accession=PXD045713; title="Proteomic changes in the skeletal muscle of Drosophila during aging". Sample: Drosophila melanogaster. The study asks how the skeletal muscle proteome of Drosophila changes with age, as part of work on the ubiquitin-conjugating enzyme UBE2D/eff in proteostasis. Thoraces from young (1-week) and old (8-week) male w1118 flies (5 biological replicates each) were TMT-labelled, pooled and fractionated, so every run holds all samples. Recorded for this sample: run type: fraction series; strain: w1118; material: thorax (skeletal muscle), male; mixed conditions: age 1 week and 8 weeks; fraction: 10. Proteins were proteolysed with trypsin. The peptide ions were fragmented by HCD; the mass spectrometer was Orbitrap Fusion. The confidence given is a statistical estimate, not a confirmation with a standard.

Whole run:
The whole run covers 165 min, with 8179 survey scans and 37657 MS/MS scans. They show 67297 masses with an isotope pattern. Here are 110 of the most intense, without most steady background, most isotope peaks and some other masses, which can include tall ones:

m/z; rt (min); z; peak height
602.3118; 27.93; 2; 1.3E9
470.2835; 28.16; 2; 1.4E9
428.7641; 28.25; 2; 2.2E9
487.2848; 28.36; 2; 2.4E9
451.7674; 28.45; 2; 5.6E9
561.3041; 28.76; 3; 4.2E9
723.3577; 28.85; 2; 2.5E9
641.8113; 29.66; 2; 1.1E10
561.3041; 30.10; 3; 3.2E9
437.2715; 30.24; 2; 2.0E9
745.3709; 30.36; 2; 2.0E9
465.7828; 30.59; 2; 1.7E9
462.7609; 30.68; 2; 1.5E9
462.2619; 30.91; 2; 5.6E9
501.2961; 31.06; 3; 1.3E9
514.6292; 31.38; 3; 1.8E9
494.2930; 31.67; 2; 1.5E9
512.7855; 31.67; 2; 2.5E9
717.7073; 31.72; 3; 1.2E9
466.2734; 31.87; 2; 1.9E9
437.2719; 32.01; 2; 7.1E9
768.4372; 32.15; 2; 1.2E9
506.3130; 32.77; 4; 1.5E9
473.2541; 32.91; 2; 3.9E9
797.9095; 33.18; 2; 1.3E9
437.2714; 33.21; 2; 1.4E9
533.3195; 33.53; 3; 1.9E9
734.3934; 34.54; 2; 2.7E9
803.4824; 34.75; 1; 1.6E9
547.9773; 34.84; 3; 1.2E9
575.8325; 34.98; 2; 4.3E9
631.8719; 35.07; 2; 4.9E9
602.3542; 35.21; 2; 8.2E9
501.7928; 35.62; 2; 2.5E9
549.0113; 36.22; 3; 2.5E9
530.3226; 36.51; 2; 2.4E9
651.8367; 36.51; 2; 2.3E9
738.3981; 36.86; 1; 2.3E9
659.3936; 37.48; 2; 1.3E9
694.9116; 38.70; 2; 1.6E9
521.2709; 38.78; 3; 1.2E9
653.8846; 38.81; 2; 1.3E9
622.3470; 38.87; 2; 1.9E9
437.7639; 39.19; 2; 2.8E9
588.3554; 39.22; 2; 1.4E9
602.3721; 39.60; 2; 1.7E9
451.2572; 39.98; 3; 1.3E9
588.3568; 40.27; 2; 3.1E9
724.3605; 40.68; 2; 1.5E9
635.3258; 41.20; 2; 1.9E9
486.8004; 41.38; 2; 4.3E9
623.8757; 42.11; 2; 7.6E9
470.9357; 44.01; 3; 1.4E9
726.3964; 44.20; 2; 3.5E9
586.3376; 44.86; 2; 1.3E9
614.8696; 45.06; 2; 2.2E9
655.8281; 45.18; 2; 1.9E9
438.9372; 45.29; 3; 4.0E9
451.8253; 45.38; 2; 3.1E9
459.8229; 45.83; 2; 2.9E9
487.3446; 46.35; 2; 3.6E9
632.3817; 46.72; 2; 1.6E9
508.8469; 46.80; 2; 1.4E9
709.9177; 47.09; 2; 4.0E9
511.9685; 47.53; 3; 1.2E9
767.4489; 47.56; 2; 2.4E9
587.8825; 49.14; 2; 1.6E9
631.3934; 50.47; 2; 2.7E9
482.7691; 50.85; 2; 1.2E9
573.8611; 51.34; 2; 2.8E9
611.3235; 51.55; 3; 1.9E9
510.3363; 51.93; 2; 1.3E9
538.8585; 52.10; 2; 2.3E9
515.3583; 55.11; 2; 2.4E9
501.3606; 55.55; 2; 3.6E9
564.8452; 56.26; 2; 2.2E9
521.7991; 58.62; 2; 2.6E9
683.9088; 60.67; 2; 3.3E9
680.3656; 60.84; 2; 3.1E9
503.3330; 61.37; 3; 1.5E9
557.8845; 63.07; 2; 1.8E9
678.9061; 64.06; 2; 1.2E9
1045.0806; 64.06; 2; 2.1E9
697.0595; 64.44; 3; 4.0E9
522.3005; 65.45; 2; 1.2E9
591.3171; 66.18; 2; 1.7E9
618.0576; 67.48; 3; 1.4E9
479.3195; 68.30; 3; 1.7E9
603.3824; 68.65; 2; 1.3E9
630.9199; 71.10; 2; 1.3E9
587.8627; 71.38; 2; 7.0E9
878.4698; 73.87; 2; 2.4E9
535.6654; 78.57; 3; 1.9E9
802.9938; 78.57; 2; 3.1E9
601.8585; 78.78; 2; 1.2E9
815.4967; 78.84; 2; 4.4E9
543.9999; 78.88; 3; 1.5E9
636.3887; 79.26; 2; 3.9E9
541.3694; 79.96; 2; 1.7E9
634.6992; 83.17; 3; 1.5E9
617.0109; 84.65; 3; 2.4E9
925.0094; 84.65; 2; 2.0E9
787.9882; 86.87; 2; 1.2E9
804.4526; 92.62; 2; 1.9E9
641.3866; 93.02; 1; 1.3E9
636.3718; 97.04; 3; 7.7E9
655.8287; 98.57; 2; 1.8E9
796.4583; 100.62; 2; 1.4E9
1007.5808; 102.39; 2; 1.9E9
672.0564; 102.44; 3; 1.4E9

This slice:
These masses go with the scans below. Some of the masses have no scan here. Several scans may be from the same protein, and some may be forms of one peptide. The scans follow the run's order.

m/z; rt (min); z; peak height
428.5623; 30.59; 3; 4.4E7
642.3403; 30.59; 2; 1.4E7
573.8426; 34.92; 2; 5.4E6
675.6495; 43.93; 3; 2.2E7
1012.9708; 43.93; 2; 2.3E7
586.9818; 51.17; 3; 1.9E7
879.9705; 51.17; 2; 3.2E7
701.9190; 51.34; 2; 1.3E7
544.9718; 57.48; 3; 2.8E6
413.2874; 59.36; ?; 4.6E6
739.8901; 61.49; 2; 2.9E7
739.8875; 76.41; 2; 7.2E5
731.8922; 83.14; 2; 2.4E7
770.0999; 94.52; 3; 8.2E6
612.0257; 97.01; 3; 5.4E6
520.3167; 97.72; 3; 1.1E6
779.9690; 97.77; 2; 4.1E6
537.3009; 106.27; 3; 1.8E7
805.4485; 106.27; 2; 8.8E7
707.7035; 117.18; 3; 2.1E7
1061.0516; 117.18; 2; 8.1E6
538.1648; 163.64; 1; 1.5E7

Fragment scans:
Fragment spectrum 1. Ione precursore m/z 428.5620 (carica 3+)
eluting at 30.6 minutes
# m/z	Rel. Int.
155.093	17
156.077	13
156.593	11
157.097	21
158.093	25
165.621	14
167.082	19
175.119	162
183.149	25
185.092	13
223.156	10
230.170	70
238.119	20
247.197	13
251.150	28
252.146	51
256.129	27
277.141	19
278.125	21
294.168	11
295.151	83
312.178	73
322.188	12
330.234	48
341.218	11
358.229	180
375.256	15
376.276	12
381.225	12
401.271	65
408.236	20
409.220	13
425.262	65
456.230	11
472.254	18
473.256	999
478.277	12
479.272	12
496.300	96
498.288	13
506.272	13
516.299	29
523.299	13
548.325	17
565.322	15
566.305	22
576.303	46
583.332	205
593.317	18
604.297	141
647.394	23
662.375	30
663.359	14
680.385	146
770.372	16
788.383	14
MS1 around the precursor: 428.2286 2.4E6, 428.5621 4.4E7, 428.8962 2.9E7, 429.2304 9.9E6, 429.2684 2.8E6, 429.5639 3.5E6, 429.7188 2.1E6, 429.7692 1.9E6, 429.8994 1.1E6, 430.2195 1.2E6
Proposed sequence: [TMT6plex]-QDMPSALHR, probability 99%
Protein: Vinculin (Vinc, O46037)
Labelled peaks: 156.59 is y2^2+ | 157.10 is int PS-CO | 158.09 is y1-NH3 | 167.08 is int PS-H2O | 175.12 is y1 | 185.09 is int PS | 223.16 is int LH-CO | 230.17 is whole tag | 238.12 is int PSA-H2O | 251.15 is int LH | 256.13 is int PSA | 294.17 is y2-H2O | 295.15 is y2-NH3 | 312.18 is y2 | 322.19 is int ALH | 330.23 is a1 | 358.23 is b1 | 408.24 is y3-NH3 | 409.22 is int SALH | 425.26 is y3 | 456.23 is b2-NH3 | 473.26 is b2 | 479.27 is y4-NH3 | 496.30 is y4 | 506.27 is int PSALH | 565.32 is y5-H2O | 566.31 is y5-NH3 | 576.30 is a3 | 583.33 is y5 | 604.30 is b3 | 662.38 is y6-H2O | 663.36 is y6-NH3 | 680.39 is y6 | 770.37 is b5-H2O | 788.38 is b5

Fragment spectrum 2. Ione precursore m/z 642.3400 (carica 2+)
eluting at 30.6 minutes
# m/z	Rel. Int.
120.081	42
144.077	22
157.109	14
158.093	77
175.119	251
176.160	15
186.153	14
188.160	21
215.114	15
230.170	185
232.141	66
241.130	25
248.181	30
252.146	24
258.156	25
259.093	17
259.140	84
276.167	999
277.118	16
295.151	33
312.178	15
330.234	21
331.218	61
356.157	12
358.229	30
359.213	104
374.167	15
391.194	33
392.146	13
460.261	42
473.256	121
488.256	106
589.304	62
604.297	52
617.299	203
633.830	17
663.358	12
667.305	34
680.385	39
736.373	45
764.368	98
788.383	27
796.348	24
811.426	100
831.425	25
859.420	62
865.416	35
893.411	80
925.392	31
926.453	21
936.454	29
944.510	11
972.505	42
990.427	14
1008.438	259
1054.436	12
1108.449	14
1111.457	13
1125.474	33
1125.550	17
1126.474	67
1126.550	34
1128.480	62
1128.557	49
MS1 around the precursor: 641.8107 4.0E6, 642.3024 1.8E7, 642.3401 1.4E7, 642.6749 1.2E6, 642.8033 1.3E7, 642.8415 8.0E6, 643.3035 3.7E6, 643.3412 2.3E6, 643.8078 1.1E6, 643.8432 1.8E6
The same neutral mass as scan 1, in a different charge state and at about the same time. Recurring here: scan 1's b1, b2, b3, b5, y1, y2 and y6.
Proposed sequence: [TMT6plex]-QDMPSALHR, probability 99%
Protein: Vinculin (Vinc, O46037)
Labelled peaks: 157.11 is y1-H2O | 158.09 is y1-NH3 | 175.12 is y1 | 230.17 is whole tag | 295.15 is y2-NH3 | 312.18 is y2 | 330.23 is a1 | 358.23 is b1 | 473.26 is b2 | 604.30 is b3 | 633.83 is precursor-NH3^2+ | 663.36 is y6-NH3 | 680.39 is y6 | 788.38 is b5 | 811.43 is y7 | 831.43 is a6 | 859.42 is b6 | 926.45 is y8 | 944.51 is a7 | 972.51 is b7

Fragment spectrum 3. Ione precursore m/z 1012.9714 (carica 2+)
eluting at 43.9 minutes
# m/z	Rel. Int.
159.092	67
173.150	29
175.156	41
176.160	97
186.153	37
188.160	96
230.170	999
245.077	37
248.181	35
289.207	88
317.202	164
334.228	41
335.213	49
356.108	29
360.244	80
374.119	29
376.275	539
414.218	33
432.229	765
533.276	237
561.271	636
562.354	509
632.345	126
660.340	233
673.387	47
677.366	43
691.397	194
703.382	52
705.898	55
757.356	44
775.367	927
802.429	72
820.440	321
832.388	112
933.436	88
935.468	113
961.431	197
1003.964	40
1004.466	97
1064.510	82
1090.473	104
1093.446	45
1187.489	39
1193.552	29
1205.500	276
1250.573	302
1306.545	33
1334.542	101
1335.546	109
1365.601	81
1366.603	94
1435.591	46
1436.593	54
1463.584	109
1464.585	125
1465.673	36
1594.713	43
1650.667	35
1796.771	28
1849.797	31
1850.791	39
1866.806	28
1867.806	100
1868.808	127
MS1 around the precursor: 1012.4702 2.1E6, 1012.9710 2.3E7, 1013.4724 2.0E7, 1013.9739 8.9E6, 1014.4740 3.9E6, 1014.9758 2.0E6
Proposed sequence: [TMT6plex]-SDEVDGEEDEEWK[TMT6plex], probability 99%
Protein: 205 kDa microtubule-associated protein (Map205, P23226)
Labelled peaks: 159.09 is W immonium | 230.17 is whole tag | 245.08 is int DE | 289.21 is a1 | 317.20 is b1 | 356.11 is int EED-H2O | 374.12 is int EED | 376.28 is y1 | 414.22 is b2-H2O | 432.23 is b2 | 533.28 is a3 | 561.27 is b3 | 562.35 is y2 | 632.35 is a4 | 660.34 is b4 | 673.39 is y3-H2O | 691.40 is y3 | 757.36 is b5-H2O | 775.37 is b5 | 802.43 is y4-H2O | 820.44 is y4 | 832.39 is b6 | 933.44 is a7 | 935.47 is y5 | 961.43 is b7 | 1003.96 is precursor-H2O^2+ | 1064.51 is y6 | 1090.47 is b8 | 1187.49 is b9-H2O | 1193.55 is y7 | 1205.50 is b9 | 1250.57 is y8 | 1306.55 is a10 | 1334.54 is b10 | 1335.55 is b10 isotope | 1365.60 is y9 | 1366.60 is y9 isotope | 1435.59 is a11 | 1436.59 is a11 isotope | 1463.58 is b11 | 1464.59 is b11 isotope

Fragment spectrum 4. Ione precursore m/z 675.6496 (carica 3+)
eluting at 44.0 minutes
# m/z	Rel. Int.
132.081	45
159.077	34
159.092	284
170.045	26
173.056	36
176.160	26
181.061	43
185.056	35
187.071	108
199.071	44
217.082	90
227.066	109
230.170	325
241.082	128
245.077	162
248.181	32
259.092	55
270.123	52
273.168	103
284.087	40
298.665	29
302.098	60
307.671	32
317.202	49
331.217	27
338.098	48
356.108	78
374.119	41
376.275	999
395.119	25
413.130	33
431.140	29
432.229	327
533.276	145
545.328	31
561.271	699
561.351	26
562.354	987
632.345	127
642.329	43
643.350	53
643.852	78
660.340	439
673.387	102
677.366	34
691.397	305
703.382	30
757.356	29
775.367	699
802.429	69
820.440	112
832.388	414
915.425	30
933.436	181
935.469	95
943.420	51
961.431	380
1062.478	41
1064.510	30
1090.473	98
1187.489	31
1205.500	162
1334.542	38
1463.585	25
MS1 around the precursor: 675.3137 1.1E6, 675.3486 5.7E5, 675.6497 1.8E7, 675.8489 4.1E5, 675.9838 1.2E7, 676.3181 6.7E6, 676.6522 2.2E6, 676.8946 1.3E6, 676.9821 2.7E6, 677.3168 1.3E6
The same neutral mass as scan 3, in a different charge state and at about the same time. The peaks in common include scan 3's b10, b11, y1, y2, y3, y4, y5 and y6.
Proposed sequence: [TMT6plex]-SDEVDGEEDEEWK[TMT6plex], probability 99%
Protein: 205 kDa microtubule-associated protein (Map205, P23226)
Labelled peaks: 159.08 is int GE-CO | 159.09 is W immonium | 173.06 is int DG | 187.07 is int GE | 217.08 is int DE-CO | 227.07 is int DE-H2O | 230.17 is whole tag | 241.08 is int EE-H2O | 245.08 is int DE | 259.09 is int EE | 273.17 is y2-NH3^2+ | 284.09 is int DGE-H2O | 302.10 is int DGE | 317.20 is b1 | 356.11 is int EED-H2O | 374.12 is int EED | 376.28 is y1 | 431.14 is int DGEE | 432.23 is b2 | 533.28 is a3 | 545.33 is y2-NH3 | 561.27 is b3 | 562.35 is y2 | 632.35 is a4 | 642.33 is b4-H2O | 660.34 is b4 | 673.39 is y3-H2O | 691.40 is y3 | 757.36 is b5-H2O | 775.37 is b5 | 802.43 is y4-H2O | 820.44 is y4 | 832.39 is b6 | 933.44 is a7 | 935.47 is y5 | 943.42 is b7-H2O | 961.43 is b7 | 1062.48 is a8 | 1064.51 is y6 | 1090.47 is b8 | 1187.49 is b9-H2O | 1205.50 is b9 | 1334.54 is b10 | 1463.59 is b11

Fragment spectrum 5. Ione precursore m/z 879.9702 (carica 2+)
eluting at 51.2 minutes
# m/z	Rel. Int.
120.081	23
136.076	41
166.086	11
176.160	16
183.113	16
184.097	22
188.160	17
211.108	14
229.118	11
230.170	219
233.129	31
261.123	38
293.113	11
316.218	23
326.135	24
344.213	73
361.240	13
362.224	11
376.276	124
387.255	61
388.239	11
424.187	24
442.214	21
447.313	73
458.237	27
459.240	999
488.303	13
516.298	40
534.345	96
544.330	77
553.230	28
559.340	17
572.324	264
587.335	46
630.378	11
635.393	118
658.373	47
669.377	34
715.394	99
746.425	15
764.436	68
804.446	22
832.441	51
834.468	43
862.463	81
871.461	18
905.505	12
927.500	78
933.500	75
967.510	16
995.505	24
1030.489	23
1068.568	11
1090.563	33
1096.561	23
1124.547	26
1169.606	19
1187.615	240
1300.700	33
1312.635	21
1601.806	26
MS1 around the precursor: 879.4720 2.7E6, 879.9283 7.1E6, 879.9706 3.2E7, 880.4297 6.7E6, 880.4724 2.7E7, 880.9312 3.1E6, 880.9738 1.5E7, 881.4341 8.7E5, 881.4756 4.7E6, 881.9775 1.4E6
Proposed sequence: [TMT6plex]-NDIPYYETSAK[TMT6plex], probability 99%
Protein: Ras-related protein Rab7 (Rab7, O76742)
Labelled peaks: 136.08 is Y immonium | 229.12 is int DI | 230.17 is whole tag | 233.13 is int PY-CO | 261.12 is int PY | 293.11 is int YE | 316.22 is a1 | 344.21 is b1 | 376.28 is y1 | 424.19 is int PYY | 442.21 is b2-NH3 | 447.31 is y2 | 459.24 is b2 | 534.35 is y3 | 544.33 is a3 | 553.23 is int PYYE | 572.32 is b3 | 635.39 is y4 | 669.38 is b4 | 746.43 is y5-H2O | 764.44 is y5 | 804.45 is a5 | 832.44 is b5 | 871.46 is precursor-NH3^2+ | 927.50 is y6 | 967.51 is a6 | 995.51 is b6 | 1090.56 is y7 | 1124.55 is b7 | 1169.61 is y8-H2O | 1187.62 is y8 | 1300.70 is y9 | 1312.64 is b9

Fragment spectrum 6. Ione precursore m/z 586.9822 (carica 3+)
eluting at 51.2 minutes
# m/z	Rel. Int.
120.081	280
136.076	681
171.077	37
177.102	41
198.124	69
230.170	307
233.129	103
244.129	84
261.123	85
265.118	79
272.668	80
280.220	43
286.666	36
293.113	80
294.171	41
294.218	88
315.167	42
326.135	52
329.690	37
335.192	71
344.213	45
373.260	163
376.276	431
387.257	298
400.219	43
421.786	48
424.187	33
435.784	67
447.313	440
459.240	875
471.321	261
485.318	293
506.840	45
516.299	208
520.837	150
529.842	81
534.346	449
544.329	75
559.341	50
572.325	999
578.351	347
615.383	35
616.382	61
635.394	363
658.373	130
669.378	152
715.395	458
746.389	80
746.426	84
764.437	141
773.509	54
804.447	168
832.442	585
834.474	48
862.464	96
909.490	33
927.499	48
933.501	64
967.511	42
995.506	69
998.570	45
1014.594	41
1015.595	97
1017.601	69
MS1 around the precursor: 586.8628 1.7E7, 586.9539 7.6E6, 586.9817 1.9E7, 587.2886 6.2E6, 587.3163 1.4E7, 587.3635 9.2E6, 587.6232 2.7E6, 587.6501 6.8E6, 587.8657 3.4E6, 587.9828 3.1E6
The same neutral mass as scan 5, at another charge and at about the same time. Shared peaks include scan 5's b5, b6, y1, y2, y3, y4, y5 and y6.
Proposed sequence: [TMT6plex]-NDIPYYETSAK[TMT6plex], probability 99%
Protein: Ras-related protein Rab7 (Rab7, O76742)
Labelled peaks: 136.08 is Y immonium | 230.17 is whole tag | 233.13 is int PY-CO | 261.12 is int PY | 265.12 is int YE-CO | 293.11 is int YE | 344.21 is b1 | 376.28 is y1 | 424.19 is int PYY | 447.31 is y2 | 459.24 is b2 | 534.35 is y3 | 544.33 is a3 | 572.33 is b3 | 635.39 is y4 | 669.38 is b4 | 746.43 is y5-H2O | 764.44 is y5 | 804.45 is a5 | 832.44 is b5 | 909.49 is y6-H2O | 927.50 is y6 | 967.51 is a6 | 995.51 is b6

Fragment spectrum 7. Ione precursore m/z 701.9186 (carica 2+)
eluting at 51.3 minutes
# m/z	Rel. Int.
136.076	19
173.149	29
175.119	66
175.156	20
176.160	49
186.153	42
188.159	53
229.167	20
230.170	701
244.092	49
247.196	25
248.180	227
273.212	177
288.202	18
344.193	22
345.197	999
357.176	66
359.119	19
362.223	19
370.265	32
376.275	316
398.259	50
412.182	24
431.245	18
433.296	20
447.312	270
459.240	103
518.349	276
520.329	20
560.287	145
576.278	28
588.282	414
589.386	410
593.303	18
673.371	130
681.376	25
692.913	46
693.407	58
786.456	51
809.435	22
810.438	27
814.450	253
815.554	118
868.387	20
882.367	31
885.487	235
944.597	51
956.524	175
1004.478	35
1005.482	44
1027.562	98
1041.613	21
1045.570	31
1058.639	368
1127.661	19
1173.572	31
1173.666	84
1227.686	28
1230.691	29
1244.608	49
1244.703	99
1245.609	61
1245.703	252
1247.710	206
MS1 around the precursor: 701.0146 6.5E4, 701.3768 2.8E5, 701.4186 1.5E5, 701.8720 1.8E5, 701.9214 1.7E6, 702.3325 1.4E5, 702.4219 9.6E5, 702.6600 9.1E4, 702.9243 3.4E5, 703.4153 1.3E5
Proposed sequence: [TMT6plex]-DNEIIAAAK[TMT6plex], probability 99%
Protein: Vinculin (Vinc, O46037)
Labelled peaks: 230.17 is whole tag | 244.09 is int NE | 345.20 is b1 | 357.18 is int NEI | 376.28 is y1 | 431.25 is a2 | 447.31 is y2 | 459.24 is b2 | 518.35 is y3 | 560.29 is a3 | 588.28 is b3 | 589.39 is y4 | 692.91 is precursor-H2O^2+ | 693.41 is precursor-NH3^2+ | 786.46 is a5 | 814.45 is b5 | 815.55 is y6 | 885.49 is b6 | 944.60 is y7 | 956.52 is b7 | 1027.56 is b8 | 1041.61 is y8-NH3 | 1058.64 is y8

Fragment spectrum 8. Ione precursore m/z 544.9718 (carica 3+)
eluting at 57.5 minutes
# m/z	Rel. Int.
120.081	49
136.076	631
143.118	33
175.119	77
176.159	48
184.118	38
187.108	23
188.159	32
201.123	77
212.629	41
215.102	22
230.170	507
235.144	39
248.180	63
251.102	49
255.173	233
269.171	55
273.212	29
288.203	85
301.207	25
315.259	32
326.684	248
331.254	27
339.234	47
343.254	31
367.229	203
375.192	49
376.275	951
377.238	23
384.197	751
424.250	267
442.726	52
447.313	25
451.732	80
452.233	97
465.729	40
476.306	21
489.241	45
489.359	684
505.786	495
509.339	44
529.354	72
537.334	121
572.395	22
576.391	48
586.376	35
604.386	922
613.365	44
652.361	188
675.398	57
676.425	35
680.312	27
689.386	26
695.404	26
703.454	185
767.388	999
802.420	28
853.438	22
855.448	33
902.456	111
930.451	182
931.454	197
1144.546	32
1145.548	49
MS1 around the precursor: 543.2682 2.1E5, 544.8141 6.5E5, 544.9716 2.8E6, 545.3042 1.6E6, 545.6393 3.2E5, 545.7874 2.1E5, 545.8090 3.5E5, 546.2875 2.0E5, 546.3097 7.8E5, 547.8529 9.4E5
Proposed sequence: [TMT6plex]-HGIDDYVDIK[TMT6plex], probability 99%
Protein: Succinate-semialdehyde dehydrogenase (Ssadh, Q9VBP6)
Labelled peaks: 136.08 is Y immonium | 184.12 is b1^2+ | 187.11 is int VD-CO | 212.63 is b2^2+ | 215.10 is int VD | 230.17 is whole tag | 269.17 is b3^2+ | 326.68 is b4^2+ | 339.23 is a1 | 367.23 is b1 | 375.19 is b5-H2O^2+ | 376.28 is y1 | 384.20 is b5^2+ | 424.25 is b2 | 465.73 is b6^2+ | 489.36 is y2 | 509.34 is a3 | 537.33 is b3 | 586.38 is y3-H2O | 604.39 is y3 | 652.36 is b4 | 703.45 is y4 | 767.39 is b5 | 902.46 is a6 | 930.45 is b6 | 931.45 is b6 isotope | 1144.55 is b8

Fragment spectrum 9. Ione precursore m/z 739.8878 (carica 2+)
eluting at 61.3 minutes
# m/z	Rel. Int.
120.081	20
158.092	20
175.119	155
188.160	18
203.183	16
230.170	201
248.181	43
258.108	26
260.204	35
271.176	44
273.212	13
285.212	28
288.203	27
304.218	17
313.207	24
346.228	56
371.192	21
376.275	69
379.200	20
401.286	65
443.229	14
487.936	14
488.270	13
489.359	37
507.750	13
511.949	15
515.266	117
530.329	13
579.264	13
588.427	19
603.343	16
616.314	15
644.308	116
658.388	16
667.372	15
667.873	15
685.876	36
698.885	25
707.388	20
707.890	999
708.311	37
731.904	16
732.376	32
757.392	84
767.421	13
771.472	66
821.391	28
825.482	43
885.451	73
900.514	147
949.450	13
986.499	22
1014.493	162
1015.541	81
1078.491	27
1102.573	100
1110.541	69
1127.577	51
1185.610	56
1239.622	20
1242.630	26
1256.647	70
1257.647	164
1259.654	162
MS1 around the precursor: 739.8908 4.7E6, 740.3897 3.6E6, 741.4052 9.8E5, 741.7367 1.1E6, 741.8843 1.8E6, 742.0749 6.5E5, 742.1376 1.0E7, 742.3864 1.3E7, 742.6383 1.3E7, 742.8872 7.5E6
Proposed sequence: [TMT6plex]-M[Oxidation]SDELQEIIR, probability 99%
Protein: Vinculin (Vinc, O46037)
Labelled peaks: 158.09 is y1-NH3 | 175.12 is y1 | 230.17 is whole tag | 271.18 is y2-NH3 | 288.20 is y2 | 371.19 is int ELQ | 401.29 is y3 | 515.27 is b3-CH4SO | 530.33 is y4 | 579.26 is b3 | 644.31 is b4-CH4SO | 658.39 is y5 | 707.89 is precursor-CH4SO^2+ | 708.31 is b4 | 757.39 is b5-CH4SO | 771.47 is y6 | 821.39 is b5 | 885.45 is b6-CH4SO | 900.51 is y7 | 949.45 is b6 | 1014.49 is b7-CH4SO | 1015.54 is y8 | 1078.49 is b7 | 1102.57 is y9 | 1127.58 is b8-CH4SO

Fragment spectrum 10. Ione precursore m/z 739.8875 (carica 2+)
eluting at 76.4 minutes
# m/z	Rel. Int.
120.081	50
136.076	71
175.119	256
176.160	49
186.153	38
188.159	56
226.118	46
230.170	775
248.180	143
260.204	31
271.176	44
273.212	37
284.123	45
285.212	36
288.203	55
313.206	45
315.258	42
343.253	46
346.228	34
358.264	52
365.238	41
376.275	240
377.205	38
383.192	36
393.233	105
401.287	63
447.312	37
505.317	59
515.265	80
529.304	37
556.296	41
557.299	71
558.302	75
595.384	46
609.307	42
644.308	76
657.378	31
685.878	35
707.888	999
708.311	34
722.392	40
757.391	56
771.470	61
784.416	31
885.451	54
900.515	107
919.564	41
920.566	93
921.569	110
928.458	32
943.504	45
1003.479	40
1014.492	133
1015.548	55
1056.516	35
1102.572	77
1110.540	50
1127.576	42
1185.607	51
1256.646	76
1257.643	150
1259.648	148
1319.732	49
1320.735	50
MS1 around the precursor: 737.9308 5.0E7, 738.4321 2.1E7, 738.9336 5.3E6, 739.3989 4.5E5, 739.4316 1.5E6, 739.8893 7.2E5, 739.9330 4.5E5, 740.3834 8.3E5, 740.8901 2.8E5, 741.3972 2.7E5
The same precursor as scan 9, but 15 min later. Shared peaks include that scan's b4, y1, y2, y3, y6, y7, y8 and y9.
Proposed sequence: [TMT6plex]-M[Oxidation]SDELQEIIR, probability 90%
Protein: Vinculin (Vinc, O46037)
Labelled peaks: 175.12 is y1 | 230.17 is whole tag | 271.18 is y2-NH3 | 288.20 is y2 | 377.21 is b1 | 401.29 is y3 | 515.27 is b3-CH4SO | 644.31 is b4-CH4SO | 707.89 is precursor-CH4SO^2+ | 708.31 is b4 | 757.39 is b5-CH4SO | 771.47 is y6 | 885.45 is b6-CH4SO | 900.52 is y7 | 1014.49 is b7-CH4SO | 1015.55 is y8 | 1102.57 is y9 | 1127.58 is b8-CH4SO

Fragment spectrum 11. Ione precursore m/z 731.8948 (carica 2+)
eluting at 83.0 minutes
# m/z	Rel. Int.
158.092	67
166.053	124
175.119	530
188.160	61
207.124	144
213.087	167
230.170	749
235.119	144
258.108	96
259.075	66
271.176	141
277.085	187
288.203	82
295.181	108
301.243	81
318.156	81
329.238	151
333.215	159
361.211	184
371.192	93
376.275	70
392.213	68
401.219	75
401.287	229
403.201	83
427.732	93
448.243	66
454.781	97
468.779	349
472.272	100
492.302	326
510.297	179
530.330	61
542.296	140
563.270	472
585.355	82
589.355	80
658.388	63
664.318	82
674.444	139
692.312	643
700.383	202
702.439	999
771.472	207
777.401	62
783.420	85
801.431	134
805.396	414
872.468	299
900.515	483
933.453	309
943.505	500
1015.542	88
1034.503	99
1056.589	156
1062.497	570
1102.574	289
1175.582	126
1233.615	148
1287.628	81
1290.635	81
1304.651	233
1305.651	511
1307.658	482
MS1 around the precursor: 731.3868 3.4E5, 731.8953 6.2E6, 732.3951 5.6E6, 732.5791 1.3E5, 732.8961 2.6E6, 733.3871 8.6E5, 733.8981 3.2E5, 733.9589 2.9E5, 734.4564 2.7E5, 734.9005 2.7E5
Relative to scan 10, this peptide measures about 15.99 Da lighter. Recurring here: that scan's y1, y2, y3, y6, y7, y8 and y9. Shifted by that mass: scan 10's b1 to 361.21, b4 to 692.31.
Proposed sequence: [TMT6plex]-MSDELQEIIR, probability 99%
Protein: Vinculin (Vinc, O46037)
Labelled peaks: 158.09 is y1-NH3 | 175.12 is y1 | 230.17 is whole tag | 271.18 is y2-NH3 | 288.20 is y2 | 333.22 is a1 | 361.21 is b1 | 371.19 is int ELQ | 401.29 is y3 | 448.24 is b2 | 530.33 is y4 | 563.27 is b3 | 658.39 is y5 | 664.32 is a4 | 692.31 is b4 | 771.47 is y6 | 777.40 is a5 | 805.40 is b5 | 900.52 is y7 | 933.45 is b6 | 1015.54 is y8 | 1034.50 is a7 | 1062.50 is b7 | 1102.57 is y9 | 1175.58 is b8

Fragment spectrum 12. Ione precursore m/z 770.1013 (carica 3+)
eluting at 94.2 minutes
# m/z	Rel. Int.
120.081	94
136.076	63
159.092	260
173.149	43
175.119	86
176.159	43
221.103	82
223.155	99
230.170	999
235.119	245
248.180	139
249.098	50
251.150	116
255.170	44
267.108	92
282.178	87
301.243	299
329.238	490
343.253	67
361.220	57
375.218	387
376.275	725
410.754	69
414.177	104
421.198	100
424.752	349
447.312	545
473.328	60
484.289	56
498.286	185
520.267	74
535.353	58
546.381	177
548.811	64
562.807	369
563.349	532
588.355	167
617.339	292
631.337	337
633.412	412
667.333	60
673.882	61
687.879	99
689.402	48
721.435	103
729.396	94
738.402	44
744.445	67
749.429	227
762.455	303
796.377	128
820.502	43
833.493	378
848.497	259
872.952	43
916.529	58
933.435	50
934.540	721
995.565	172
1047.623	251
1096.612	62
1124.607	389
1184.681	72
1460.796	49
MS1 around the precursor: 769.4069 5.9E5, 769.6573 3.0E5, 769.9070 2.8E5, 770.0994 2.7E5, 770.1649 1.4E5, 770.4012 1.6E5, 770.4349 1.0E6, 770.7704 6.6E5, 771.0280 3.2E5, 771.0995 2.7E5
Proposed sequence: [TMT6plex]-VPHWVFEHLTAESVAK[TMT6plex], probability 99%
Protein: Endonuclease (EndoG, Q7JXB9)
Labelled peaks: 120.08 is F immonium | 159.09 is W immonium | 223.16 is int HL-CO | 230.17 is whole tag | 235.12 is int PH | 249.10 is int EH-H2O | 251.15 is int HL | 267.11 is int EH | 282.18 is b3^2+ | 301.24 is a1 | 329.24 is b1 | 375.22 is b4^2+ | 376.28 is y1 | 414.18 is int FEH | 421.20 is int PHW | 424.75 is b5^2+ | 447.31 is y2 | 498.29 is b6^2+ | 520.27 is int PHWV | 535.35 is a3 | 546.38 is y3 | 562.81 is b7^2+ | 563.35 is b3 | 631.34 is b8^2+ | 633.41 is y4 | 667.33 is int PHWVF | 687.88 is b9^2+ | 721.44 is a4 | 729.40 is b10-H2O^2+ | 738.40 is b10^2+ | 744.45 is y5-H2O | 749.43 is b4 | 762.46 is y5 | 796.38 is int PHWVFE | 820.50 is a5 | 833.49 is y6 | 848.50 is b5 | 872.95 is b13-H2O^2+ | 916.53 is y7-H2O | 934.54 is y7 | 995.57 is b6 | 1047.62 is y8 | 1096.61 is a7 | 1124.61 is b7 | 1184.68 is y9 | 1460.80 is y11

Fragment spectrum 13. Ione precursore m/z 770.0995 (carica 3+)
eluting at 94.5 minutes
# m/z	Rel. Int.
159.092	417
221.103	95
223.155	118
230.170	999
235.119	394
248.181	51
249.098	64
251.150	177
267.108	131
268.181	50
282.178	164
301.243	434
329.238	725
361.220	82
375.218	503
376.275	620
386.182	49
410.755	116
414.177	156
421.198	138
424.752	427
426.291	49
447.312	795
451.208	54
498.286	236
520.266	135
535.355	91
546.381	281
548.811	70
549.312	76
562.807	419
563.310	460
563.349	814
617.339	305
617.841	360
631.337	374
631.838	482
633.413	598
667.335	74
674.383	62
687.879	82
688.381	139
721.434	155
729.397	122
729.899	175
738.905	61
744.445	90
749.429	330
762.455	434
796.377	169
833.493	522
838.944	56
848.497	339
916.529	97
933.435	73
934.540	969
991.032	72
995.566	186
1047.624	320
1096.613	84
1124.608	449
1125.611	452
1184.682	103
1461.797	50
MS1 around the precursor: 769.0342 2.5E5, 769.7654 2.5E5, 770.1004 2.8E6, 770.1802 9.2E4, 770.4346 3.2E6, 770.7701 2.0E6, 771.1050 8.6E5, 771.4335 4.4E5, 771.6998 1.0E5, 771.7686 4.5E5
Same precursor as scan 12 and at about the same time. The peaks in common include scan 12's y2, y3, y4, y5, y6, y7, y8 and y9.
Proposed sequence: [TMT6plex]-VPHWVFEHLTAESVAK[TMT6plex], probability 99%
Protein: Endonuclease (EndoG, Q7JXB9)
Labelled peaks: 159.09 is W immonium | 223.16 is int HL-CO | 230.17 is whole tag | 235.12 is int PH | 249.10 is int EH-H2O | 251.15 is int HL | 267.11 is int EH | 282.18 is b3^2+ | 301.24 is a1 | 329.24 is b1 | 375.22 is b4^2+ | 376.28 is y1 | 414.18 is int FEH | 421.20 is int PHW | 424.75 is b5^2+ | 426.29 is b2 | 447.31 is y2 | 498.29 is b6^2+ | 520.27 is int PHWV | 535.36 is a3 | 546.38 is y3 | 562.81 is b7^2+ | 563.31 is b7^2+ isotope | 563.35 is b3 | 631.34 is b8^2+ | 631.84 is b8^2+ isotope | 633.41 is y4 | 667.34 is int PHWVF | 687.88 is b9^2+ | 721.43 is a4 | 729.40 is b10-H2O^2+ | 729.90 is b10-H2O^2+ isotope | 744.45 is y5-H2O | 749.43 is b4 | 762.46 is y5 | 796.38 is int PHWVFE | 833.49 is y6 | 848.50 is b5 | 916.53 is y7-H2O | 934.54 is y7 | 995.57 is b6 | 1047.62 is y8 | 1096.61 is a7 | 1124.61 is b7 | 1125.61 is b7 isotope | 1184.68 is y9

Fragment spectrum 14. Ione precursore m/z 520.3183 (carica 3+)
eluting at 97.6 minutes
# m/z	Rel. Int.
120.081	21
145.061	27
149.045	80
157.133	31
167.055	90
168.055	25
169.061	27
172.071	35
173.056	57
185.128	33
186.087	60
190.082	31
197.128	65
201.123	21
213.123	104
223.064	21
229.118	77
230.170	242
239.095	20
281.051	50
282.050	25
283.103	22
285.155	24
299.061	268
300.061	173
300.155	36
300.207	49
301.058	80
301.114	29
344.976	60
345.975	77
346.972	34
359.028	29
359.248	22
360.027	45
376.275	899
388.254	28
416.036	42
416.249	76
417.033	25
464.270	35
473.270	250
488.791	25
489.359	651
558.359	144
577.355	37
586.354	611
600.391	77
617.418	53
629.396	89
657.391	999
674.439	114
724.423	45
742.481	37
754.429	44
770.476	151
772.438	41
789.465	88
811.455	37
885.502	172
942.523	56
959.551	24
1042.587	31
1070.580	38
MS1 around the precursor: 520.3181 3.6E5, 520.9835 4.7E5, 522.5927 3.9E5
Proposed sequence: [TMT6plex]-WGLALDGQLK[TMT6plex], probability 99%
Protein: Kurtz arrestin (krz, Q9V393)
Labelled peaks: 145.06 is int DG-CO | 157.13 is int LA-CO | 173.06 is int DG | 185.13 is int LA | 186.09 is int GQ | 201.12 is int LD-CO | 229.12 is int LD | 230.17 is whole tag | 300.16 is int ALD | 301.11 is int DGQ | 359.25 is y1-NH3 | 376.28 is y1 | 388.25 is a1 | 416.25 is b1 | 473.27 is b2 | 489.36 is y2 | 558.36 is a3 | 586.35 is b3 | 600.39 is y3-NH3 | 617.42 is y3 | 629.40 is a4 | 657.39 is b4 | 674.44 is y4 | 742.48 is a5 | 770.48 is b5 | 772.44 is y5-NH3 | 789.47 is y5 | 885.50 is b6 | 942.52 is b7 | 1042.59 is a8 | 1070.58 is b8

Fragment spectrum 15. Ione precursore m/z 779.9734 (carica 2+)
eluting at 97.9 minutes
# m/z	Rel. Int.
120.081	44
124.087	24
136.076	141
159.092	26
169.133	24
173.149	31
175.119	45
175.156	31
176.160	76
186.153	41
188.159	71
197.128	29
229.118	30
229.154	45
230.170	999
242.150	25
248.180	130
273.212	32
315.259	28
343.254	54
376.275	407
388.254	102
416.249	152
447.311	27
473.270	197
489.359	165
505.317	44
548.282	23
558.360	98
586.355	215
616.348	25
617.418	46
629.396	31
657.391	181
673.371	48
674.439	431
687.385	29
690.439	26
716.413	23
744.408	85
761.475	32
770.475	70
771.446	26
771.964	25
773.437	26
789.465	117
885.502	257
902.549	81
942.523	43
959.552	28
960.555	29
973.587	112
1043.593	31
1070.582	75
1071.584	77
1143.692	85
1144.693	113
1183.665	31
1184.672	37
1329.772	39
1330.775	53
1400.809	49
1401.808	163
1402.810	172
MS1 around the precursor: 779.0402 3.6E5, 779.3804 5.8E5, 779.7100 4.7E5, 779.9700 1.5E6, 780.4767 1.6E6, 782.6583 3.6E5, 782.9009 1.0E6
Same neutral mass as scan 14, at another charge and at about the same time. Recurring here: scan 14's b6, b7, b8, y1, y2, y3, y4 and y5.
Proposed sequence: [TMT6plex]-WGLALDGQLK[TMT6plex], probability 99%
Protein: Kurtz arrestin (krz, Q9V393)
Labelled peaks: 159.09 is W immonium | 229.12 is int LD | 230.17 is whole tag | 242.15 is int QL | 376.28 is y1 | 388.25 is a1 | 416.25 is b1 | 473.27 is b2 | 489.36 is y2 | 558.36 is a3 | 586.36 is b3 | 617.42 is y3 | 629.40 is a4 | 657.39 is b4 | 674.44 is y4 | 770.48 is b5 | 789.47 is y5 | 885.50 is b6 | 902.55 is y6 | 942.52 is b7 | 973.59 is y7 | 1070.58 is b8 | 1071.58 is b8 isotope | 1143.69 is y9 | 1144.69 is y9 isotope | 1183.67 is b9 | 1184.67 is b9 isotope

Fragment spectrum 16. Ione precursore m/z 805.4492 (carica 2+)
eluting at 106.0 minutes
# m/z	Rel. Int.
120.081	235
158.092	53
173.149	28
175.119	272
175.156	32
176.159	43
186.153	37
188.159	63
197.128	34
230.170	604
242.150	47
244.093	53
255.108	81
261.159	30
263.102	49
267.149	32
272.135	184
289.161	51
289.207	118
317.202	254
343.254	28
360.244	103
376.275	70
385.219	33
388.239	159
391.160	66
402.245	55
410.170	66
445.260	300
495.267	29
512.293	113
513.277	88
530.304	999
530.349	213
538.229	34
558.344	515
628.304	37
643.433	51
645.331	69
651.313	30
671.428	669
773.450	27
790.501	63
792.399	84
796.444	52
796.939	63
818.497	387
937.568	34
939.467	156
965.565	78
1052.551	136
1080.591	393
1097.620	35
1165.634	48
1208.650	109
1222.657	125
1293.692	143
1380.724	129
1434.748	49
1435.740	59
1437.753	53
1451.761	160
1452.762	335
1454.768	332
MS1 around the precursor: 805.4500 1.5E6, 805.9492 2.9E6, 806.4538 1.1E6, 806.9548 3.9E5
Proposed sequence: [TMT6plex]-SAGLLFFDQINR, probability 99%
Protein: Endonuclease (EndoG, Q7JXB9)
Labelled peaks: 120.08 is F immonium | 158.09 is y1-NH3 | 175.12 is y1 | 230.17 is whole tag | 242.15 is int QI | 244.09 is int DQ | 261.16 is int LF | 263.10 is int FD | 272.14 is y2-NH3 | 289.16 is y2 | 289.21 is a1 | 317.20 is b1 | 360.24 is a2 | 385.22 is y3-NH3 | 388.24 is b2 | 391.16 is int FDQ | 402.25 is y3 | 410.17 is int FFD | 445.26 is b3 | 512.29 is y4-H2O | 513.28 is y4-NH3 | 530.30 is y4 | 530.35 is a4 | 538.23 is int FFDQ | 558.34 is b4 | 628.30 is y5-NH3 | 643.43 is a5 | 645.33 is y5 | 671.43 is b5 | 790.50 is a6 | 792.40 is y6 | 796.44 is precursor-H2O^2+ | 796.94 is precursor-NH3^2+ | 818.50 is b6 | 937.57 is a7 | 939.47 is y7 | 965.57 is b7 | 1052.55 is y8 | 1080.59 is b8 | 1165.63 is y9 | 1208.65 is b9 | 1222.66 is y10 | 1293.69 is y11

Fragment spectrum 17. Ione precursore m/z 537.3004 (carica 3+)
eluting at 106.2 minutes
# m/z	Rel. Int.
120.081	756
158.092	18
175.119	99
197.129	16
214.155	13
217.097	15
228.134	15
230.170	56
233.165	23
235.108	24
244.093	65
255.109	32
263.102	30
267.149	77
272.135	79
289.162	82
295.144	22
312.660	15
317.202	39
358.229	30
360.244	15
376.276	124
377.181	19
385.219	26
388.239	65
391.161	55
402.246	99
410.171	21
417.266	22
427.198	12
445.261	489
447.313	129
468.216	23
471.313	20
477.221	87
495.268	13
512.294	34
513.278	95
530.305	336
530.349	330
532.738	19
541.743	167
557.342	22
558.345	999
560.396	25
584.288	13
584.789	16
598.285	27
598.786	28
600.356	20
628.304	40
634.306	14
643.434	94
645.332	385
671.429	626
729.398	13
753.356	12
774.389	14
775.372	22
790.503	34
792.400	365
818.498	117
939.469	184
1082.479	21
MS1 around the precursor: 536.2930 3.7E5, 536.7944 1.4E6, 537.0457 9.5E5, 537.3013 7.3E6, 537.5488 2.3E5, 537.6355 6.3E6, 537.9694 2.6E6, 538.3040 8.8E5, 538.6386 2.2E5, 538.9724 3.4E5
The same neutral mass as scan 16, at another charge and at about the same time. Shared peaks include that scan's b6, y1, y2, y3, y4, y5, y6 and y7.
Proposed sequence: [TMT6plex]-SAGLLFFDQINR, probability 99%
Protein: Endonuclease (EndoG, Q7JXB9)
Labelled peaks: 120.08 is F immonium | 158.09 is y1-NH3 | 175.12 is y1 | 228.13 is int IN | 230.17 is whole tag | 235.11 is int FD-CO | 244.09 is int DQ | 263.10 is int FD | 267.15 is int FF-CO | 272.14 is y2-NH3 | 289.16 is y2 | 295.14 is int FF | 317.20 is b1 | 360.24 is a2 | 385.22 is y3-NH3 | 388.24 is b2 | 391.16 is int FDQ | 402.25 is y3 | 410.17 is int FFD | 417.27 is a3 | 445.26 is b3 | 512.29 is y4-H2O | 513.28 is y4-NH3 | 530.31 is y4 | 530.35 is a4 | 558.35 is b4 | 628.30 is y5-NH3 | 643.43 is a5 | 645.33 is y5 | 671.43 is b5 | 774.39 is y6-H2O | 775.37 is y6-NH3 | 790.50 is a6 | 792.40 is y6 | 818.50 is b6 | 939.47 is y7

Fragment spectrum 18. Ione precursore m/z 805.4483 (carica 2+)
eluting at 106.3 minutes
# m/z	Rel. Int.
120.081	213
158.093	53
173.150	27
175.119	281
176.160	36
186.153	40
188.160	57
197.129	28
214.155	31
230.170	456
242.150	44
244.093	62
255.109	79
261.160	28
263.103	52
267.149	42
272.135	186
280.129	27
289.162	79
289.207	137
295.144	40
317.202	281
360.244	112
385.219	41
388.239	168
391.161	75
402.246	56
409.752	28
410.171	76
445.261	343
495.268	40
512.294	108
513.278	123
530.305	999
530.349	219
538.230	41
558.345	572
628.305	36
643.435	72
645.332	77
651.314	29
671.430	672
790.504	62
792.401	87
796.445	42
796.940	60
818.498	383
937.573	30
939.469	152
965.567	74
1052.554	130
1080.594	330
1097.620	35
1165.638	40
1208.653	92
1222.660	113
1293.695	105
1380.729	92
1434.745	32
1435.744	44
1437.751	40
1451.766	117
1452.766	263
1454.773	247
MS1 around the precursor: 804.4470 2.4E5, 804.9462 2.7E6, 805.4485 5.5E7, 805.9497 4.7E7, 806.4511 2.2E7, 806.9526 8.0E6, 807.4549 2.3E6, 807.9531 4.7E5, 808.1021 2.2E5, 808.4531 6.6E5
Same precursor as scan 16 and at about the same time. Recurring here: that scan's y4, y5, y6, y7, y8, y9, y10 and y11.
Proposed sequence: [TMT6plex]-SAGLLFFDQINR, probability 99%
Protein: Endonuclease (EndoG, Q7JXB9)
Labelled peaks: 120.08 is F immonium | 158.09 is y1-NH3 | 175.12 is y1 | 214.16 is int QI-CO | 230.17 is whole tag | 242.15 is int QI | 244.09 is int DQ | 261.16 is int LF | 263.10 is int FD | 267.15 is int FF-CO | 272.14 is y2-NH3 | 289.16 is y2 | 289.21 is a1 | 295.14 is int FF | 317.20 is b1 | 360.24 is a2 | 385.22 is y3-NH3 | 388.24 is b2 | 391.16 is int FDQ | 402.25 is y3 | 410.17 is int FFD | 445.26 is b3 | 512.29 is y4-H2O | 513.28 is y4-NH3 | 530.31 is y4 | 530.35 is a4 | 538.23 is int FFDQ | 558.35 is b4 | 628.31 is y5-NH3 | 643.44 is a5 | 645.33 is y5 | 671.43 is b5 | 790.50 is a6 | 792.40 is y6 | 796.45 is precursor-H2O^2+ | 796.94 is precursor-NH3^2+ | 818.50 is b6 | 937.57 is a7 | 939.47 is y7 | 965.57 is b7 | 1052.55 is y8 | 1080.59 is b8 | 1165.64 is y9 | 1208.65 is b9 | 1222.66 is y10 | 1293.70 is y11

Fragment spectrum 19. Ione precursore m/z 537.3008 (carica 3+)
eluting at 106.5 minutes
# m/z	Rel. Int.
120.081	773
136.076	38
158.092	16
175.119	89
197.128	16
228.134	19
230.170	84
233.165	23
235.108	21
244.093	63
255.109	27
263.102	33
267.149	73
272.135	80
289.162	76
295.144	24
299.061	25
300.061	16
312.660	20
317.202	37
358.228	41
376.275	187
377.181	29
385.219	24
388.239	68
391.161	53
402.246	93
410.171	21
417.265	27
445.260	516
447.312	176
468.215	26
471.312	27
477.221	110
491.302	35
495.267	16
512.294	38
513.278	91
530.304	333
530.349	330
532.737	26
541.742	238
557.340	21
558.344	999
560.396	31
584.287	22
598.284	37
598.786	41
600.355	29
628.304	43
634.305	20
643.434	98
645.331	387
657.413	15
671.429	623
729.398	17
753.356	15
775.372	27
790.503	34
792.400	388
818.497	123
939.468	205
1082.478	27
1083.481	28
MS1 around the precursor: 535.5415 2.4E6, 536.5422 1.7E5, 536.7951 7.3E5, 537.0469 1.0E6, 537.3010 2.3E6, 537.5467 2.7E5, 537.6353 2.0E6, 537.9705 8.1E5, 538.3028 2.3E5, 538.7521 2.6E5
The same precursor as scan 17 and at about the same time. Recurring here: scan 17's b6, y1, y2, y3, y4, y5, y6 and y7.
Proposed sequence: [TMT6plex]-SAGLLFFDQINR, probability 99%
Protein: Endonuclease (EndoG, Q7JXB9)
Labelled peaks: 120.08 is F immonium | 158.09 is y1-NH3 | 175.12 is y1 | 228.13 is int IN | 230.17 is whole tag | 235.11 is int FD-CO | 244.09 is int DQ | 263.10 is int FD | 267.15 is int FF-CO | 272.14 is y2-NH3 | 289.16 is y2 | 295.14 is int FF | 317.20 is b1 | 385.22 is y3-NH3 | 388.24 is b2 | 391.16 is int FDQ | 402.25 is y3 | 410.17 is int FFD | 417.27 is a3 | 445.26 is b3 | 512.29 is y4-H2O | 513.28 is y4-NH3 | 530.30 is y4 | 530.35 is a4 | 558.34 is b4 | 628.30 is y5-NH3 | 643.43 is a5 | 645.33 is y5 | 671.43 is b5 | 775.37 is y6-NH3 | 790.50 is a6 | 792.40 is y6 | 818.50 is b6 | 939.47 is y7

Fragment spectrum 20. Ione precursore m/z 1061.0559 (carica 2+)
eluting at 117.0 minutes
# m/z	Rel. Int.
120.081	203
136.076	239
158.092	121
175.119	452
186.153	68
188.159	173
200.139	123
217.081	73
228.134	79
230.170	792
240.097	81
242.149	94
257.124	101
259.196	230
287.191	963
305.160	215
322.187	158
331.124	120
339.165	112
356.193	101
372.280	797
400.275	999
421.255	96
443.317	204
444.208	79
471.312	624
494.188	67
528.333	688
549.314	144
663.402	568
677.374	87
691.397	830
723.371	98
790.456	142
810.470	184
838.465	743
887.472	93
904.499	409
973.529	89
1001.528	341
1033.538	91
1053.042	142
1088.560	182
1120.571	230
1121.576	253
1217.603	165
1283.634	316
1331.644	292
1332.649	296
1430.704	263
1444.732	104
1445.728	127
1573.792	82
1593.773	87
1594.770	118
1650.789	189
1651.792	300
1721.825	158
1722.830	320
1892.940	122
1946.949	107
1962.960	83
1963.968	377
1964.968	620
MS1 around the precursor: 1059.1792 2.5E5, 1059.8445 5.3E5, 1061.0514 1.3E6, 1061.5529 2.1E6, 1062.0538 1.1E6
Proposed sequence: [TMT6plex]-GLAGYFYSENLQQVFR, probability 99%
Protein: Succinate-semialdehyde dehydrogenase (Ssadh, Q9VBP6)
Labelled peaks: 120.08 is F immonium | 136.08 is Y immonium | 158.09 is y1-NH3 | 175.12 is y1 | 200.14 is int NL-CO | 217.08 is int SE | 228.13 is int NL | 230.17 is whole tag | 242.15 is int LQ | 257.12 is int QQ | 259.20 is a1 | 287.19 is b1 | 305.16 is y2-NH3 | 322.19 is y2 | 331.12 is int SEN | 356.19 is int NLQ | 372.28 is a2 | 400.28 is b2 | 421.26 is y3 | 443.32 is a3 | 444.21 is int SENL | 471.31 is b3 | 494.19 is int YSEN | 528.33 is b4 | 549.31 is y4 | 663.40 is a5 | 677.37 is y5 | 691.40 is b5 | 790.46 is y6 | 810.47 is a6 | 838.47 is b6 | 887.47 is y7-NH3 | 904.50 is y7 | 973.53 is a7 | 1001.53 is b7 | 1033.54 is y8 | 1088.56 is b8 | 1120.57 is y9 | 1121.58 is y9 isotope | 1217.60 is b9 | 1283.63 is y10 | 1331.64 is b10 | 1332.65 is b10 isotope | 1430.70 is y11 | 1444.73 is b11 | 1445.73 is b11 isotope | 1593.77 is y12 | 1594.77 is y12 isotope | 1650.79 is y13 | 1651.79 is y13 isotope | 1721.83 is y14 | 1722.83 is y14 isotope

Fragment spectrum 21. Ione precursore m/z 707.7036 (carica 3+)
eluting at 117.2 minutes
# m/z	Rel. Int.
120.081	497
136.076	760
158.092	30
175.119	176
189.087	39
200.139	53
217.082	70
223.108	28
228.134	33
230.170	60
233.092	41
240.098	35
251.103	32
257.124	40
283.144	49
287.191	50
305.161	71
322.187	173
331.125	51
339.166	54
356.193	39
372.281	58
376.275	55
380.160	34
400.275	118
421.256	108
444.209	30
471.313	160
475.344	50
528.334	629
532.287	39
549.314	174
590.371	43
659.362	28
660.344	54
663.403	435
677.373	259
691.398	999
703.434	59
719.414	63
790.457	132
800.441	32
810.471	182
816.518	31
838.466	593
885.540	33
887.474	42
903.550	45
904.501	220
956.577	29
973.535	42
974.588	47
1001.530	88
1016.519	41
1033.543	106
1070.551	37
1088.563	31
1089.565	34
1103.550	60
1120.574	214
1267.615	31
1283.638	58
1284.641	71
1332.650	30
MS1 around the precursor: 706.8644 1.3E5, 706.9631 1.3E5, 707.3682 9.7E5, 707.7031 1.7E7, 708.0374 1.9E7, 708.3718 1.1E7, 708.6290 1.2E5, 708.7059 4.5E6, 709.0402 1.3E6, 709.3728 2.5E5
The same neutral mass as scan 20, in a different charge state and at about the same time. Shared peaks include that scan's y3, y4, y5, y6, y7, y8, y9 and y10.
Proposed sequence: [TMT6plex]-GLAGYFYSENLQQVFR, probability 99%
Protein: Succinate-semialdehyde dehydrogenase (Ssadh, Q9VBP6)
Labelled peaks: 120.08 is F immonium | 136.08 is Y immonium | 158.09 is y1-NH3 | 175.12 is y1 | 189.09 is int SE-CO | 200.14 is int NL-CO | 217.08 is int SE | 223.11 is int YS-CO | 228.13 is int NL | 230.17 is whole tag | 233.09 is int YS-H2O | 251.10 is int YS | 257.12 is int QQ | 287.19 is b1 | 305.16 is y2-NH3 | 322.19 is y2 | 331.13 is int SEN | 356.19 is int NLQ | 372.28 is a2 | 400.28 is b2 | 421.26 is y3 | 444.21 is int SENL | 471.31 is b3 | 528.33 is b4 | 532.29 is y4-NH3 | 549.31 is y4 | 660.34 is y5-NH3 | 663.40 is a5 | 677.37 is y5 | 691.40 is b5 | 790.46 is y6 | 810.47 is a6 | 838.47 is b6 | 887.47 is y7-NH3 | 904.50 is y7 | 973.54 is a7 | 1001.53 is b7 | 1016.52 is y8-NH3 | 1033.54 is y8 | 1070.55 is b8-H2O | 1088.56 is b8 | 1089.57 is b8 isotope | 1103.55 is y9-NH3 | 1120.57 is y9 | 1283.64 is y10 | 1284.64 is y10 isotope

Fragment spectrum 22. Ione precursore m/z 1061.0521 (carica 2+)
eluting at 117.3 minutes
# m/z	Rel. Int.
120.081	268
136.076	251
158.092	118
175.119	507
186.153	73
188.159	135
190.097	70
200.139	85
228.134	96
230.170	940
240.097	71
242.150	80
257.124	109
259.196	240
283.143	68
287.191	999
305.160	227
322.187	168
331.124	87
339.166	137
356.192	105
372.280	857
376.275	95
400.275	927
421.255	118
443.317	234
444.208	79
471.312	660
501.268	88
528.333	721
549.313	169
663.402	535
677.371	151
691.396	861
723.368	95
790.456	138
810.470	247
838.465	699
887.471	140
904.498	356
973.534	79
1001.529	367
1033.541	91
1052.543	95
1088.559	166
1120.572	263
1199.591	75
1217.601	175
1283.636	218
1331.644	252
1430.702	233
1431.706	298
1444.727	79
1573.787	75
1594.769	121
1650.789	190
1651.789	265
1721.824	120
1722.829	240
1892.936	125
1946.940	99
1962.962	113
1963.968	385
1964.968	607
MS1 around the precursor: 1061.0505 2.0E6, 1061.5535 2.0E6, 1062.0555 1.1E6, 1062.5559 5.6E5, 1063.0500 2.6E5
The same neutral mass as scan 21, in a different charge state and at about the same time. Shared peaks include that scan's y3, y4, y5, y6, y7, y8, y9 and y10.
Proposed sequence: [TMT6plex]-GLAGYFYSENLQQVFR, probability 99%
Protein: Succinate-semialdehyde dehydrogenase (Ssadh, Q9VBP6)
Labelled peaks: 120.08 is F immonium | 136.08 is Y immonium | 158.09 is y1-NH3 | 175.12 is y1 | 200.14 is int NL-CO | 228.13 is int NL | 230.17 is whole tag | 242.15 is int LQ | 257.12 is int QQ | 259.20 is a1 | 287.19 is b1 | 305.16 is y2-NH3 | 322.19 is y2 | 331.12 is int SEN | 356.19 is int NLQ | 372.28 is a2 | 400.28 is b2 | 421.26 is y3 | 443.32 is a3 | 444.21 is int SENL | 471.31 is b3 | 528.33 is b4 | 549.31 is y4 | 663.40 is a5 | 677.37 is y5 | 691.40 is b5 | 790.46 is y6 | 810.47 is a6 | 838.47 is b6 | 887.47 is y7-NH3 | 904.50 is y7 | 973.53 is a7 | 1001.53 is b7 | 1033.54 is y8 | 1052.54 is precursor-NH3^2+ | 1088.56 is b8 | 1120.57 is y9 | 1199.59 is b9-H2O | 1217.60 is b9 | 1283.64 is y10 | 1331.64 is b10 | 1430.70 is y11 | 1431.71 is y11 isotope | 1444.73 is b11 | 1650.79 is y13 | 1651.79 is y13 isotope | 1721.82 is y14 | 1722.83 is y14 isotope

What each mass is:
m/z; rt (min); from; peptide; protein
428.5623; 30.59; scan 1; [TMT6plex]-QDMPSALHR; Vinc
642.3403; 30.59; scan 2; [TMT6plex]-QDMPSALHR; Vinc
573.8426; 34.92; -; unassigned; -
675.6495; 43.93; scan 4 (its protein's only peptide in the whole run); [TMT6plex]-SDEVDGEEDEEWK[TMT6plex]; Map205 (rests on one peptide)
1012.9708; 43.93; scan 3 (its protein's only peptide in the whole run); [TMT6plex]-SDEVDGEEDEEWK[TMT6plex]; Map205 (rests on one peptide)
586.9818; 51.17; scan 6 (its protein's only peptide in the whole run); [TMT6plex]-NDIPYYETSAK[TMT6plex]; Rab7 (rests on one peptide)
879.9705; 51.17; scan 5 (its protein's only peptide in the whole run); [TMT6plex]-NDIPYYETSAK[TMT6plex]; Rab7 (rests on one peptide)
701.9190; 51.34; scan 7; [TMT6plex]-DNEIIAAAK[TMT6plex]; Vinc
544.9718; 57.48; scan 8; [TMT6plex]-HGIDDYVDIK[TMT6plex]; Ssadh
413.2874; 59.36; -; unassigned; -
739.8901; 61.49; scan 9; [TMT6plex]-M[Oxidation]SDELQEIIR; Vinc
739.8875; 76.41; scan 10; [TMT6plex]-M[Oxidation]SDELQEIIR; Vinc
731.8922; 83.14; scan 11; [TMT6plex]-MSDELQEIIR; Vinc
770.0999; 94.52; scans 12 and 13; [TMT6plex]-VPHWVFEHLTAESVAK[TMT6plex]; EndoG
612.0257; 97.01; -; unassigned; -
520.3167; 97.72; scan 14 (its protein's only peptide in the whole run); [TMT6plex]-WGLALDGQLK[TMT6plex]; krz (rests on one peptide)
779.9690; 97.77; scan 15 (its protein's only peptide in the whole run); [TMT6plex]-WGLALDGQLK[TMT6plex]; krz (rests on one peptide)
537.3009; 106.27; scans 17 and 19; [TMT6plex]-SAGLLFFDQINR; EndoG
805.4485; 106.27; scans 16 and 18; [TMT6plex]-SAGLLFFDQINR; EndoG
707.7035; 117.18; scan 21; [TMT6plex]-GLAGYFYSENLQQVFR; Ssadh
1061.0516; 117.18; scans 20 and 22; [TMT6plex]-GLAGYFYSENLQQVFR; Ssadh
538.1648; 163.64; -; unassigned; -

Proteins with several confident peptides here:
- Scans 1, 2, 7, 9, 10 and 11: 3 peptides of Vinculin (Vinc, O46037). These scans cover residues 71-79, 236-245 and 810-818 of its 961 residues.
- Scans 8, 20, 21 and 22: 2 peptides of Succinate-semialdehyde dehydrogenase (Ssadh, Q9VBP6). These scans cover residues 436-451 and 490-499 of its 509 residues.
- Scans 12, 13, 16, 17, 18 and 19: 2 peptides of Endonuclease (EndoG, Q7JXB9). These scans cover residues 103-118 and 288-299 of its 310 residues.